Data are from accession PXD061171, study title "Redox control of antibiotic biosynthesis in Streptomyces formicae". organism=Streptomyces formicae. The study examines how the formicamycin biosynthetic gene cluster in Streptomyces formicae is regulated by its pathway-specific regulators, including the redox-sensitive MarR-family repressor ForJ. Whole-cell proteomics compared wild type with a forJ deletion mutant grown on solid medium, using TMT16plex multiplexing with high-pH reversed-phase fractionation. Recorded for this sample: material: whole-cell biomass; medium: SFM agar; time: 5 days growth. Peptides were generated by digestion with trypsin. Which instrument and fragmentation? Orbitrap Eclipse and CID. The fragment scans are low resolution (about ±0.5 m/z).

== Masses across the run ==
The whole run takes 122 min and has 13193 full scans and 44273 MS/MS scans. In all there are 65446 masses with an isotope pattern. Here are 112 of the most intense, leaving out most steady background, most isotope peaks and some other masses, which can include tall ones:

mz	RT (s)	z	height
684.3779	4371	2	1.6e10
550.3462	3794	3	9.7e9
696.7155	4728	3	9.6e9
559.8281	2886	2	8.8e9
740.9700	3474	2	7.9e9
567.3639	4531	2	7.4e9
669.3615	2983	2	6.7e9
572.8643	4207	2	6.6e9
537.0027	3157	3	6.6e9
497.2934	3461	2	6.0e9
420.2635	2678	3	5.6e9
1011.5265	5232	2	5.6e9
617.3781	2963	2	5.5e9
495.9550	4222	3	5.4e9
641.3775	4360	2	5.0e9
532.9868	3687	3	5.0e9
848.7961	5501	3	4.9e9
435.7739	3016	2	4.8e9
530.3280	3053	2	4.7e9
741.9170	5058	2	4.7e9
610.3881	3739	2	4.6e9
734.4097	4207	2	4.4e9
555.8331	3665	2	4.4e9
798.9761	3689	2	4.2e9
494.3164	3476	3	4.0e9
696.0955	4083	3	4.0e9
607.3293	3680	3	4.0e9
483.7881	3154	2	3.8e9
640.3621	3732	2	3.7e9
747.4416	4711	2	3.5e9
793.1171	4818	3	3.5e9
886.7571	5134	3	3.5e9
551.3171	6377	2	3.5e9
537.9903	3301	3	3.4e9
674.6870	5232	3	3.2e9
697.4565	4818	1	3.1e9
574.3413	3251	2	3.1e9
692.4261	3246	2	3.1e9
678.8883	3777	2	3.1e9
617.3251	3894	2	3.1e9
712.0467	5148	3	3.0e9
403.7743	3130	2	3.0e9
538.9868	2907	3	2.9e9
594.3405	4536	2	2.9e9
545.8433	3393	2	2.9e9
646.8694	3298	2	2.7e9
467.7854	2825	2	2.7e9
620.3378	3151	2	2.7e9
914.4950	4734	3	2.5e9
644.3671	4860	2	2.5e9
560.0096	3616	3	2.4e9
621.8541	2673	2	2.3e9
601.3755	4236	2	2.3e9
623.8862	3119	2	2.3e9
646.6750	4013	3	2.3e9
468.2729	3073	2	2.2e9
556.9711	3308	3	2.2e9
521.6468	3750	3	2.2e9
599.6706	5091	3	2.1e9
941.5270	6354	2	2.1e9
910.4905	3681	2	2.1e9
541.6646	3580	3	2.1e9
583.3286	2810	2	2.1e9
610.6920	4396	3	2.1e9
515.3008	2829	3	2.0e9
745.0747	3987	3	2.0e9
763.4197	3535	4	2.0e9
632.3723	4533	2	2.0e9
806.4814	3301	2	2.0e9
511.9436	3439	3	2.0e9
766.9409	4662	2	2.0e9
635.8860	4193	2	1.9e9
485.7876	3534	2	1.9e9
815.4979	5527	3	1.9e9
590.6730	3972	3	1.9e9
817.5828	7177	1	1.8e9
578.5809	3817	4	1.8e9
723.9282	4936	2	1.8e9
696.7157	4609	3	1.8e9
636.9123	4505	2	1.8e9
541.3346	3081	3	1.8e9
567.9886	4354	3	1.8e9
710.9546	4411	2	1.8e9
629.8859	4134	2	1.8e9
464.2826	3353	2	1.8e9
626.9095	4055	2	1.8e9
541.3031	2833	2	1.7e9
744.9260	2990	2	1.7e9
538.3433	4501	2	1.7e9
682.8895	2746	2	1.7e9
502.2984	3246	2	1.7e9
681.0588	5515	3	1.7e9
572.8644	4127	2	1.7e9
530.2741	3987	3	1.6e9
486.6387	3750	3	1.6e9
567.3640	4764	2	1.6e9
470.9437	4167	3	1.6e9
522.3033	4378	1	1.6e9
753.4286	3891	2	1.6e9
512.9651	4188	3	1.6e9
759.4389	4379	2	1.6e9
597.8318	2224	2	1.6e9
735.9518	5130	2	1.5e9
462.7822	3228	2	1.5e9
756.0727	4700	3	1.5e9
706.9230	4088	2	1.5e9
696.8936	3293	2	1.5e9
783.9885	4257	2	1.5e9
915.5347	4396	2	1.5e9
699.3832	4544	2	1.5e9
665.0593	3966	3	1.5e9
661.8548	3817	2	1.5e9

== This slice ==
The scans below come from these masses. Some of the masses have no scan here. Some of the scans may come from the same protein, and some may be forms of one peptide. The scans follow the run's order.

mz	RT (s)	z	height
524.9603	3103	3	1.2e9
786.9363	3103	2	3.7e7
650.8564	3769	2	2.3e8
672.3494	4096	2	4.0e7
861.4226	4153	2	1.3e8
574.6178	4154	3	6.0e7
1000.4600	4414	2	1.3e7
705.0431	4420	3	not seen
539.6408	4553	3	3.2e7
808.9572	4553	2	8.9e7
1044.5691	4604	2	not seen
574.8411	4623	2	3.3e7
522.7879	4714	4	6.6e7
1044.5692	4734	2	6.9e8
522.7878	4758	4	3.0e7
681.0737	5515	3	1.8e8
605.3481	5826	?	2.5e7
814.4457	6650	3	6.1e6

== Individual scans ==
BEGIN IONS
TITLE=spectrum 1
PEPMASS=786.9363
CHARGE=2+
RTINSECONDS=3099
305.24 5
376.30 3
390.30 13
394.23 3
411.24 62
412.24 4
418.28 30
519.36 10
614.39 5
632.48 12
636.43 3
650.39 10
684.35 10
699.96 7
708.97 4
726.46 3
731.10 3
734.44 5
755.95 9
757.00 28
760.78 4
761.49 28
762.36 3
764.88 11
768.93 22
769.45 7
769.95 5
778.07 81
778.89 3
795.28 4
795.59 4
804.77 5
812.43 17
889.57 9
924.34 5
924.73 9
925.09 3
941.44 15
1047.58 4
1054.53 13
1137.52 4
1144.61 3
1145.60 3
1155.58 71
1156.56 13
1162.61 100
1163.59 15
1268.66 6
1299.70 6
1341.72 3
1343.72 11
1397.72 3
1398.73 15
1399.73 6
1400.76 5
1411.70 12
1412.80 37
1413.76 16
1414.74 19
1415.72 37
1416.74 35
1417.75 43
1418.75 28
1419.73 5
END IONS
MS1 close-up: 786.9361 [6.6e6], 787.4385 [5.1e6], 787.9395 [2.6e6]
Possible sequences: {"(+304.21)-ITIEQGTDHVR": "secure, 99%"}
Explained peaks: y3 at 411.24 | y6 at 684.35 | y7 at 812.43 | y8 at 941.44 | y9 at 1054.53 | y10 at 1155.58 | b1 at 418.28 | b2 at 519.36 | b3 at 632.48 | b4 at 761.49 | b5 at 889.57 | b7 at 1047.58 | b8 at 1162.61 | b9 at 1299.70 | b9^2 at 650.39 | b10 at 1398.73 | y3-17 at 394.23 | y5-18^2 at 305.24 | y7-17 at 795.28 | y8-17 at 924.34 | y10-18 at 1137.52 | b3-18 at 614.39 | b8-18 at 1144.61 | b8-17 at 1145.60 | a1 at 390.30 | parent-18^2 at 778.07 | y3 13C at 412.24 | b4 13C at 762.36 | y10 13C at 1156.56 | b8 13C at 1163.59 | b10 13C at 1399.73

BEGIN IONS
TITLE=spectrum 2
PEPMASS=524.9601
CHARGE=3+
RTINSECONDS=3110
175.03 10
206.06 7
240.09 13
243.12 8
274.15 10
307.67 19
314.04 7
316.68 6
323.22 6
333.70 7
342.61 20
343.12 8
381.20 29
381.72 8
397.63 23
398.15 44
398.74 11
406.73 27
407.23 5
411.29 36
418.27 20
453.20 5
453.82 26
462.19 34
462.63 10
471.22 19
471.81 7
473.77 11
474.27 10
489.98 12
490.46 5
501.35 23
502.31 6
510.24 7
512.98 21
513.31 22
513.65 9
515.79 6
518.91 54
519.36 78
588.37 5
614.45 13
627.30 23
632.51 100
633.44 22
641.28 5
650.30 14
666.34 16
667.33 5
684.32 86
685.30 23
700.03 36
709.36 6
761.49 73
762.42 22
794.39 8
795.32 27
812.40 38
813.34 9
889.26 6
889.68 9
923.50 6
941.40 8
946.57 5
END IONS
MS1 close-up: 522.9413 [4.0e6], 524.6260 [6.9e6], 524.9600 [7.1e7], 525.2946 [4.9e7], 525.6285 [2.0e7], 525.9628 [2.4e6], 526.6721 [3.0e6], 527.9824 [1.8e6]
The same neutral mass as scan 1, at another charge and at about the same time. The peaks in common include that scan's b2, b3, b4, b9^2, y3, y6, y7 and y8.
Possible sequences: {"(+304.21)-ITIEQGTDHVR": "secure, 99%"}
Explained peaks: y1 at 175.03 | y2 at 274.15 | y3 at 411.29 | y3^2 at 206.06 | y5 at 627.30 | y6 at 684.32 | y6^2 at 342.61 | y7 at 812.40 | y7^2 at 406.73 | y8 at 941.40 | y8^2 at 471.22 | b1 at 418.27 | b2 at 519.36 | b3 at 632.51 | b4 at 761.49 | b6 at 946.57 | b6^2 at 473.77 | b9^2 at 650.30 | b10^2 at 700.03 | y6-18 at 666.34 | y6-18^2 at 333.70 | y7-18 at 794.39 | y8-18 at 923.50 | y8-18^2 at 462.19 | b2-18 at 501.35 | b3-18 at 614.45 | b2-18 13C at 502.31 | b3 13C at 633.44 | y6 13C at 685.30 | b4 13C at 762.42 | y7 13C at 813.34

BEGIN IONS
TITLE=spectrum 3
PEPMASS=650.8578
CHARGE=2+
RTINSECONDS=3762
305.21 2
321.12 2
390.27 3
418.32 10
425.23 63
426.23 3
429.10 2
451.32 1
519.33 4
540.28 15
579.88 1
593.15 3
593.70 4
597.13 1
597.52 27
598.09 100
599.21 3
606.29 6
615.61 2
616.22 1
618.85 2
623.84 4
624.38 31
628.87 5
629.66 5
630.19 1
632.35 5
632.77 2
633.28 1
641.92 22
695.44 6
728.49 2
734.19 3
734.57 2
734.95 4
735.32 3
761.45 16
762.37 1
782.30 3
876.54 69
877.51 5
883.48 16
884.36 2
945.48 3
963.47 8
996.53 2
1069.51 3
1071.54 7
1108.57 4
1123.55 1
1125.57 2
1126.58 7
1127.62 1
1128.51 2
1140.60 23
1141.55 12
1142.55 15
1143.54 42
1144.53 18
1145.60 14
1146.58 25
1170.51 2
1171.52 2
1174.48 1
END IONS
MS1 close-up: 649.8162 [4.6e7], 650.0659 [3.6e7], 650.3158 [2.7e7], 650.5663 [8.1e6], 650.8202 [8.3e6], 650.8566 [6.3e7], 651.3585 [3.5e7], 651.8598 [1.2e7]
Possible sequences: {"(+304.21)-LTIEDSYR": "secure, 99%"}
Explained peaks: y3 at 425.23 | y4 at 540.28 | y6 at 782.30 | y7 at 883.48 | b1 at 418.32 | b2 at 519.33 | b3 at 632.35 | b4 at 761.45 | b5 at 876.54 | b6 at 963.47 | b7 at 1126.58 | b6-18 at 945.48 | b7-18 at 1108.57 | a1 at 390.27 | parent-18^2 at 641.92 | y3 13C at 426.23 | b4 13C at 762.37 | b5 13C at 877.51 | y7 13C at 884.36 | b7 13C at 1127.62

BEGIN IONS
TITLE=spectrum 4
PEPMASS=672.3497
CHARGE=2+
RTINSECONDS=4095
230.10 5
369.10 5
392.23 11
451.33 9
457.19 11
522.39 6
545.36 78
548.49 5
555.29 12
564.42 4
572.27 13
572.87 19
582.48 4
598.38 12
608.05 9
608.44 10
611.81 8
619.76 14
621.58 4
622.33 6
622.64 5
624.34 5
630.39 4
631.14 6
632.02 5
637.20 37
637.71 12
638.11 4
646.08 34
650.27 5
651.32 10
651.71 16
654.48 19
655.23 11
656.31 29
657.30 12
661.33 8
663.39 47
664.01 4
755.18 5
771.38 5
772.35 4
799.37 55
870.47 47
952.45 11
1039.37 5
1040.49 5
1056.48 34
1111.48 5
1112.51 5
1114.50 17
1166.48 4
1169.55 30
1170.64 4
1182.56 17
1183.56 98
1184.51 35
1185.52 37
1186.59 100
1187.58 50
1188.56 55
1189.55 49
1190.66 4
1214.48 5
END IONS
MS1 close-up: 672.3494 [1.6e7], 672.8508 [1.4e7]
Possible sequences: {"(+304.21)-SYDEAWLR": "secure, 99%"}
Explained peaks: y4 at 545.36 | y7 at 952.45 | b1 at 392.23 | b2 at 555.29 | b4 at 799.37 | b5 at 870.47 | b6 at 1056.48 | b7 at 1169.55 | y3-17 at 457.19 | y5-18 at 656.31 | parent-18^2 at 663.39 | b7 13C at 1170.64

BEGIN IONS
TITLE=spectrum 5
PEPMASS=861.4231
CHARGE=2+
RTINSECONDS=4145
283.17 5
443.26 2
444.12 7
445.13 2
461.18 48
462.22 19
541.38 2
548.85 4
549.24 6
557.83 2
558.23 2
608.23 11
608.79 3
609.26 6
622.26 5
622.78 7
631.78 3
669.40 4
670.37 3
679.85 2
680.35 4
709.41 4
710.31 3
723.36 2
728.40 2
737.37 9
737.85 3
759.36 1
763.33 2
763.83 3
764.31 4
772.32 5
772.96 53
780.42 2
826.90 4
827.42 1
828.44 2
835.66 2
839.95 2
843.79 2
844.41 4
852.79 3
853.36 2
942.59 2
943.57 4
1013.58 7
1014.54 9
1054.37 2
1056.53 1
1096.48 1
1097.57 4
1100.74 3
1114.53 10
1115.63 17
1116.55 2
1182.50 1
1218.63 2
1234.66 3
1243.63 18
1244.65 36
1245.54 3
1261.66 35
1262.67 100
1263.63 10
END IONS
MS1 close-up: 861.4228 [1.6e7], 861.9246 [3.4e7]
Possible sequences: {"(+304.21)-HVQWSATFPNAC(+57.02)": "secure, 99%"}
Explained peaks: y4 at 461.18 | y5 at 608.23 | y6 at 709.41 | b2 at 541.38 | b3 at 669.40 | b6 at 1013.58 | b7 at 1114.53 | b8 at 1261.66 | b10^2 at 737.37 | y4-17 at 444.12 | b7-17 at 1097.57 | b8-18 at 1243.63 | b8-17 at 1244.65 | y4-17 13C at 445.13 | y4 13C at 462.22 | b8-17 13C at 1245.54

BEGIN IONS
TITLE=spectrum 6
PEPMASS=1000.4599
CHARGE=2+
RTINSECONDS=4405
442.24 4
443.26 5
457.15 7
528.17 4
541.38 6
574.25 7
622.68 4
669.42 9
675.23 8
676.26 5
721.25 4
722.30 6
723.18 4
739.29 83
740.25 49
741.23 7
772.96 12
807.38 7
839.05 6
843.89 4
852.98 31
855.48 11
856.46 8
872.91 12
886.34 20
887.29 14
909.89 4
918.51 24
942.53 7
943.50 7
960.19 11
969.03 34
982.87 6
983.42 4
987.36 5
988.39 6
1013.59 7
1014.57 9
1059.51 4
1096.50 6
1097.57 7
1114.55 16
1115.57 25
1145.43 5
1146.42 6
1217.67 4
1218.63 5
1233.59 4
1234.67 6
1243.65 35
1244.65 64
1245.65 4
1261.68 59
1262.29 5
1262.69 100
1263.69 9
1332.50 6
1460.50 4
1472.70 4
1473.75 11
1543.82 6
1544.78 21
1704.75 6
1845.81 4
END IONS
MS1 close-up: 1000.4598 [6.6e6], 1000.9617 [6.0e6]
Compared with scan 5, this peptide measures about 278.07 Da heavier. The peaks in common include that scan's b2, b3, b6, b7 and b8. Shifted by that mass: that scan's y4 to 739.29 (y6 here), y5 to 886.34 (y7 here), y6 to 987.36 (y8 here).
Possible sequences: {"(+304.21)-HVQWSATFPNAC(+57.02)MM(+15.99)": "favoured, 80%", "(+304.21)-HVQWSATFPNAC(+57.02)M(+15.99)M": "outside chance, 20%"}
The site of the modification is ambiguous.
Explained peaks, assuming the first: y3 at 457.15 | y4 at 528.17 | y6 at 739.29 | y7 at 886.34 | y8 at 987.36 | y10 at 1145.43 | b1 at 442.24 | b2 at 541.38 | b3 at 669.42 | b4 at 855.48 | b5 at 942.53 | b6 at 1013.59 | b7 at 1114.55 | b8 at 1261.68 | b10 at 1472.70 | b11 at 1543.82 | y6-18 at 721.25 | y6-17 at 722.30 | b7-17 at 1097.57 | b8-18 at 1243.65 | b8-17 at 1244.65 | a8 at 1233.59 | y6 13C at 740.25 | y7 13C at 887.29 | b8-17 13C at 1245.65

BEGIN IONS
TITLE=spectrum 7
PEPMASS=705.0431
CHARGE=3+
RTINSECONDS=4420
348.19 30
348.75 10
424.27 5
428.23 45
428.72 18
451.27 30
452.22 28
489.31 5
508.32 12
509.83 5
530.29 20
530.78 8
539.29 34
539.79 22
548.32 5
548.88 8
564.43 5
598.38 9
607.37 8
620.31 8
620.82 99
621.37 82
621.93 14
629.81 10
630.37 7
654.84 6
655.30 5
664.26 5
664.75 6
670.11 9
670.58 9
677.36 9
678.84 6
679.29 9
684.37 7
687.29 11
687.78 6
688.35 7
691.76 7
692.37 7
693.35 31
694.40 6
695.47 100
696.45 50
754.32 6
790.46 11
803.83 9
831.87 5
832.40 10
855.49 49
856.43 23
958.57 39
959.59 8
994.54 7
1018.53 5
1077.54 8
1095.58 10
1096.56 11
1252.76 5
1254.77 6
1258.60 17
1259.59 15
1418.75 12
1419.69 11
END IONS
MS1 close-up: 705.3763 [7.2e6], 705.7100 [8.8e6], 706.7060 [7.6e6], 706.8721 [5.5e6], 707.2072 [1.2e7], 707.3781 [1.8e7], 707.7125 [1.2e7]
Possible sequences: {"(+304.21)-LTASDTTTYC(+57.02)PFK(+304.21)": "secure, 99%"}
Explained peaks: y1 at 451.27 | y2 at 598.38 | y3 at 695.47 | y3^2 at 348.19 | y4 at 855.49 | y4^2 at 428.23 | y5 at 1018.53 | y5^2 at 509.83 | b4 at 677.36 | b7 at 994.54 | b8 at 1095.58 | b8^2 at 548.32 | b9 at 1258.60 | b9^2 at 629.81 | b10 at 1418.75 | b12^2 at 831.87 | b8-18 at 1077.54 | b8-18^2 at 539.29 | b9-18^2 at 620.82 | y3 13C at 696.45 | y4 13C at 856.43 | b9 13C at 1259.59 | b10 13C at 1419.69

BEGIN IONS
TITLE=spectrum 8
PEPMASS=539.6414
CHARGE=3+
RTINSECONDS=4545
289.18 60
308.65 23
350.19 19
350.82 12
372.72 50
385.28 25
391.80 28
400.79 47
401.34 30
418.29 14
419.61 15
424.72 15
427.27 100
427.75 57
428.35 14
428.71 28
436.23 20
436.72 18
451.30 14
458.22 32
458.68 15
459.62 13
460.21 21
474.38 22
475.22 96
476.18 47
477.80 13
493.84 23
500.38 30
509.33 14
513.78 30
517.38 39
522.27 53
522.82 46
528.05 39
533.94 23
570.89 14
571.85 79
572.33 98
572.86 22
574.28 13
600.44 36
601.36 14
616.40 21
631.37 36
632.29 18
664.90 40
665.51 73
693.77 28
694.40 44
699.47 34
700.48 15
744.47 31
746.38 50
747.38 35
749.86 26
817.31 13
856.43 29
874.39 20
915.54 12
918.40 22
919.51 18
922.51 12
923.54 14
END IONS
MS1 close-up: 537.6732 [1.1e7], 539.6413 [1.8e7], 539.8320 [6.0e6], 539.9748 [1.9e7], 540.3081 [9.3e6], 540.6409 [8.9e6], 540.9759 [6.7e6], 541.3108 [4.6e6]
Possible sequences: {"(+304.21)-PVVVTADGVWGGR": "secure, 99%"}
Explained peaks: y3 at 289.18 | y4 at 475.22 | y5 at 574.28 | y6 at 631.37 | y7 at 746.38 | y9 at 918.40 | y9^2 at 460.21 | y10^2 at 509.33 | b3 at 600.44 | b4 at 699.47 | b6^2 at 436.23 | b7^2 at 493.84 | b8^2 at 522.27 | b9^2 at 571.85 | b10^2 at 664.90 | b6-18^2 at 427.27 | parent-18^3 at 533.94 | b3 13C at 601.36 | y6 13C at 632.29 | b4 13C at 700.48

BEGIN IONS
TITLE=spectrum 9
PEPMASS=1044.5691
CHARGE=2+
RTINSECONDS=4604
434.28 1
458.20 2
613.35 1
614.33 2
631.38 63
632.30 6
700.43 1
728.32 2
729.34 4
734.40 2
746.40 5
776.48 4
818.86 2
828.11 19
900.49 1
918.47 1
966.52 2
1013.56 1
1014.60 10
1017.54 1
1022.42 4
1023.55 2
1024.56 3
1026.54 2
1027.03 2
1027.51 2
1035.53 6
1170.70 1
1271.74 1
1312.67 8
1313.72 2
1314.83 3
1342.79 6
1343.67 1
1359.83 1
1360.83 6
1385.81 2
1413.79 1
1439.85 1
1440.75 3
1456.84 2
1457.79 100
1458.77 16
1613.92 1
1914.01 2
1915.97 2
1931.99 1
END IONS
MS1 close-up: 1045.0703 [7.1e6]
Against scan 8, this peptide measures about 471.22 Da heavier. Shared peaks include scan 8's y6 and y7. Moved by the same mass: scan 8's b4 to 1170.70 (b7 here).
Possible sequences: {"(+304.21)-EWRPVVVTADGVWGGR": "secure, 99%"}
Explained peaks: y6 at 631.38 | y7 at 746.40 | y13 at 1312.67 | y15^2 at 828.11 | b1 at 434.28 | b3 at 776.48 | b7 at 1170.70 | b8 at 1271.74 | b9 at 1342.79 | b10 at 1457.79 | b12 at 1613.92 | b15 at 1914.01 | y6-18 at 613.35 | y7-17 at 729.34 | y9-18 at 900.49 | b10-18 at 1439.85 | b10-17 at 1440.75 | a9 at 1314.83 | parent-18^2 at 1035.53 | y6 13C at 632.30 | y13 13C at 1313.72 | b9 13C at 1343.67 | b10 13C at 1458.77

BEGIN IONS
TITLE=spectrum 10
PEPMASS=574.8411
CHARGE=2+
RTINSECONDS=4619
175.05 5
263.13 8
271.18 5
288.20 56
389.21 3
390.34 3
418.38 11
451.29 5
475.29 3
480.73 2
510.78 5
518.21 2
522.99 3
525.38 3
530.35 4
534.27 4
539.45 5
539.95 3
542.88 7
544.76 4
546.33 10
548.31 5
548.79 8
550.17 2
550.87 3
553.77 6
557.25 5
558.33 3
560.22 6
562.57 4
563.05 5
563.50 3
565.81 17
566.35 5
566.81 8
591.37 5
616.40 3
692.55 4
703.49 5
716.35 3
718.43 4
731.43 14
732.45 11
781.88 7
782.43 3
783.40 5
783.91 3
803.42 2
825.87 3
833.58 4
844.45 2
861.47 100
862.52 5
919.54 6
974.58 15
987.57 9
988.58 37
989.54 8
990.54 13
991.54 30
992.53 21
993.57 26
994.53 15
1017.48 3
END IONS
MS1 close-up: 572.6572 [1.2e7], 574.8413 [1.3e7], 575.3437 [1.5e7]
Possible sequences: {"(+304.21)-LGAWELR": "secure, 99%"}
Explained peaks: y1 at 175.05 | y2 at 288.20 | y6 at 731.43 | b1 at 418.38 | b2 at 475.29 | b3 at 546.33 | b4 at 732.45 | b5 at 861.47 | b6 at 974.58 | y2-17 at 271.18 | parent-18^2 at 565.81 | b5 13C at 862.52

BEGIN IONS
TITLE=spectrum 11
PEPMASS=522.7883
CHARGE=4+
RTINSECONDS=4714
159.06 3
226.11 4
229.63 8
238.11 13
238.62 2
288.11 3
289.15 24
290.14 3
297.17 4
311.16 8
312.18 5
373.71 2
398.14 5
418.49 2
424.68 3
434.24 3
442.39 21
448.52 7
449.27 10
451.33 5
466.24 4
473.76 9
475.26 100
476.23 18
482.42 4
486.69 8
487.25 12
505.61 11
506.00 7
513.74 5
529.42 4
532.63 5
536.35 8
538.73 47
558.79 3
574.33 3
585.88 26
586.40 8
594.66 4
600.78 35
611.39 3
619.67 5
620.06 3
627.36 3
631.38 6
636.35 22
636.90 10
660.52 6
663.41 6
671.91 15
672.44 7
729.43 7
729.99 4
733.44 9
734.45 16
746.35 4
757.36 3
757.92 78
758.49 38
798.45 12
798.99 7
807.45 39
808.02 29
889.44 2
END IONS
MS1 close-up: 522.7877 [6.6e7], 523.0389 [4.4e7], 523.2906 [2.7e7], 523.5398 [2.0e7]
Same neutral mass as scan 9, at another charge, but 2 min later. Shared peaks include scan 9's b1, y6 and y7.
Possible sequences: {"(+304.21)-EWRPVVVTADGVWGGR": "secure, 99%"}
Explained peaks: y3 at 289.15 | y4 at 475.26 | y4^2 at 238.11 | y5 at 574.33 | y6 at 631.38 | y7 at 746.35 | y11^2 at 558.79 | b1 at 434.24 | b5^2 at 487.25 | b7^2 at 585.88 | b8^2 at 636.35 | b9^2 at 671.91 | b11^2 at 757.92 | b12^2 at 807.45 | b12-18^2 at 798.45 | Imm-W at 159.06 | y4 13C at 476.23

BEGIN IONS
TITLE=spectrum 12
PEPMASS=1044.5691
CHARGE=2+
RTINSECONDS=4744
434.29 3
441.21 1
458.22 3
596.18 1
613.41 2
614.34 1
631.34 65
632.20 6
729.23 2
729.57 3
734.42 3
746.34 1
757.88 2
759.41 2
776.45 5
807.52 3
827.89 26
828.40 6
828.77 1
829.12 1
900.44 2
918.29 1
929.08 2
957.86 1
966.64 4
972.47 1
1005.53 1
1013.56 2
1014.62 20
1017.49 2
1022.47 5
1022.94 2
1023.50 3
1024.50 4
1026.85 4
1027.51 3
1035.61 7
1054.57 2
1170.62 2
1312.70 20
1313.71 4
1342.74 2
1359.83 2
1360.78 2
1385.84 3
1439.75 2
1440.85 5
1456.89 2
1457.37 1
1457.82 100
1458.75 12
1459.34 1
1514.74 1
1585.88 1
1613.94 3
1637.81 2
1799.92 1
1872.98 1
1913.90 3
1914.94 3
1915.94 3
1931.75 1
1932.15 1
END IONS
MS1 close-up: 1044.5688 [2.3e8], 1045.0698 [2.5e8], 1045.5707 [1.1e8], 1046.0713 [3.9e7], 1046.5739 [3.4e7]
Same precursor as scan 9, but 2 min later. The peaks in common include scan 9's b9, b10, b12, b15, y6, y7, y13 and y15^2.
Possible sequences: {"(+304.21)-EWRPVVVTADGVWGGR": "secure, 99%"}
Explained peaks: y6 at 631.34 | y7 at 746.34 | y13 at 1312.70 | y15^2 at 827.89 | b1 at 434.29 | b3 at 776.45 | b9 at 1342.74 | b10 at 1457.82 | b11^2 at 757.88 | b12 at 1613.94 | b12^2 at 807.52 | b15 at 1913.90 | y4-17 at 458.22 | y9-18 at 900.44 | b3-17 at 759.41 | b6-17 at 1054.57 | b10-18 at 1439.75 | b10-17 at 1440.85 | parent-18^2 at 1035.61 | y6 13C at 632.20 | y13 13C at 1313.71 | b10 13C at 1458.75 | b15 13C at 1914.94

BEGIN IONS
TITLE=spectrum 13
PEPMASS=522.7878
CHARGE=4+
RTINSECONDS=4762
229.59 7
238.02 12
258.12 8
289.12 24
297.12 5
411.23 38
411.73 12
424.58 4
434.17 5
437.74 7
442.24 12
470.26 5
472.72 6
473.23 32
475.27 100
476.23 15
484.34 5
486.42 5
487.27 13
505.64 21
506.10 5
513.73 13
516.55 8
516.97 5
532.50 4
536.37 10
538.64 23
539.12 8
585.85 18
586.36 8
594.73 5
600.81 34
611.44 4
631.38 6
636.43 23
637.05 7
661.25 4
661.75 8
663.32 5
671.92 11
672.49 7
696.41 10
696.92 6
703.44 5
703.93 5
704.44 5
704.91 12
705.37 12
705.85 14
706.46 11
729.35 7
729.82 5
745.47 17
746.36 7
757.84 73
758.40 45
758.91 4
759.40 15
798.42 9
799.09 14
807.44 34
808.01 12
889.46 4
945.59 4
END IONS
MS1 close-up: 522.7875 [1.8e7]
The same neutral mass as scan 12, at another charge and at about the same time. The peaks in common include that scan's b1, b11^2, b12^2 and y6.
Possible sequences: {"(+304.21)-EWRPVVVTADGVWGGR": "secure, 99%"}
Explained peaks: y3 at 289.12 | y4 at 475.27 | y6 at 631.38 | b1 at 434.17 | b6^2 at 536.37 | b7^2 at 585.85 | b8^2 at 636.43 | b9^2 at 671.92 | b11^2 at 757.84 | b12^2 at 807.44 | b12-18^2 at 798.42 | y4 13C at 476.23

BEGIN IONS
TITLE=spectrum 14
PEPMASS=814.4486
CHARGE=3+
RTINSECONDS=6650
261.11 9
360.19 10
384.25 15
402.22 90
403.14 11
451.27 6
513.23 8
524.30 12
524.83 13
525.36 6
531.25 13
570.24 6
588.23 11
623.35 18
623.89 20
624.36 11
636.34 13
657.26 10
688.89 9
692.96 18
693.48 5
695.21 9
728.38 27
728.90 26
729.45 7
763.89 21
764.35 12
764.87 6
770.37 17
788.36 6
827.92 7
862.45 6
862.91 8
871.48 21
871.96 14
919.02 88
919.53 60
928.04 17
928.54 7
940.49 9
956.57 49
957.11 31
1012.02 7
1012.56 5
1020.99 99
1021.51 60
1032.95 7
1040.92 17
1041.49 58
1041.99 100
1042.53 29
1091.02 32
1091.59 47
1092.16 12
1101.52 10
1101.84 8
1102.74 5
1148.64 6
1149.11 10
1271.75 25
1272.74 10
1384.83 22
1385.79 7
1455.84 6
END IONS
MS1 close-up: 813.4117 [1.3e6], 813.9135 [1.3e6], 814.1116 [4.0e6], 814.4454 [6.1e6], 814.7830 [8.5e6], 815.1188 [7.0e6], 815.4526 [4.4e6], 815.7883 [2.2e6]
Possible sequences: unassigned

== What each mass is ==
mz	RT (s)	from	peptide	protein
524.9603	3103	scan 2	(+304.21)-ITIEQGTDHVR	DUF427 domain-containing protein (A0A291QGM4)
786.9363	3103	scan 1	(+304.21)-ITIEQGTDHVR	DUF427 domain-containing protein (A0A291QGM4)
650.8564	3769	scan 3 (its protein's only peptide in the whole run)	(+304.21)-LTIEDSYR	ABC transporter (Iron.B12.siderophore.hemin), periplasmic substrate-binding component (A0A291Q1L7) (rests on one peptide)
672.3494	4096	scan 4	(+304.21)-SYDEAWLR	N-acetyltransferase domain-containing protein (A0A291QFC5)
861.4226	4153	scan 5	(+304.21)-HVQWSATFPNAC(+57.02)	sti
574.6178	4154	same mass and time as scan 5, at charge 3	(+304.21)-HVQWSATFPNAC(+57.02)	sti
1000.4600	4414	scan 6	(+304.21)-HVQWSATFPNAC(+57.02)MM(+15.99) (site uncertain)	sti
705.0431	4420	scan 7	(+304.21)-LTASDTTTYC(+57.02)PFK(+304.21)	DUF427 domain-containing protein (A0A291QGM4)
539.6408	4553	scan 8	(+304.21)-PVVVTADGVWGGR	sti
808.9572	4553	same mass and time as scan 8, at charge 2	(+304.21)-PVVVTADGVWGGR	sti
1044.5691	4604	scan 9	(+304.21)-EWRPVVVTADGVWGGR	sti
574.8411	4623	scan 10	(+304.21)-LGAWELR	N-acetyltransferase domain-containing protein (A0A291QFC5)
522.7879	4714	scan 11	(+304.21)-EWRPVVVTADGVWGGR	sti
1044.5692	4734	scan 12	(+304.21)-EWRPVVVTADGVWGGR	sti
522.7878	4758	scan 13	(+304.21)-EWRPVVVTADGVWGGR	sti
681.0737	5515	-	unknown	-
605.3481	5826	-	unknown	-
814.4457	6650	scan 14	unknown	-

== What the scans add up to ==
- Scans 1, 2 and 7: 2 peptides of DUF427 domain-containing protein (KY5_5648c, A0A291QGM4). These scans cover residues 7-17 and 55-67 of its 110 residues.
- Scans 4 and 10: 2 peptides of N-acetyltransferase domain-containing protein (KY5_5240c, A0A291QFC5). These scans cover residues 82-88 and 183-190 of its 307 residues.
- Scans 5, 6, 8, 9, 11, 12 and 13: 4 peptides of Probable subtilase-type protease inhibitor (sti, A0A291Q0S2). These scans cover residues 105-134 of its 146 residues.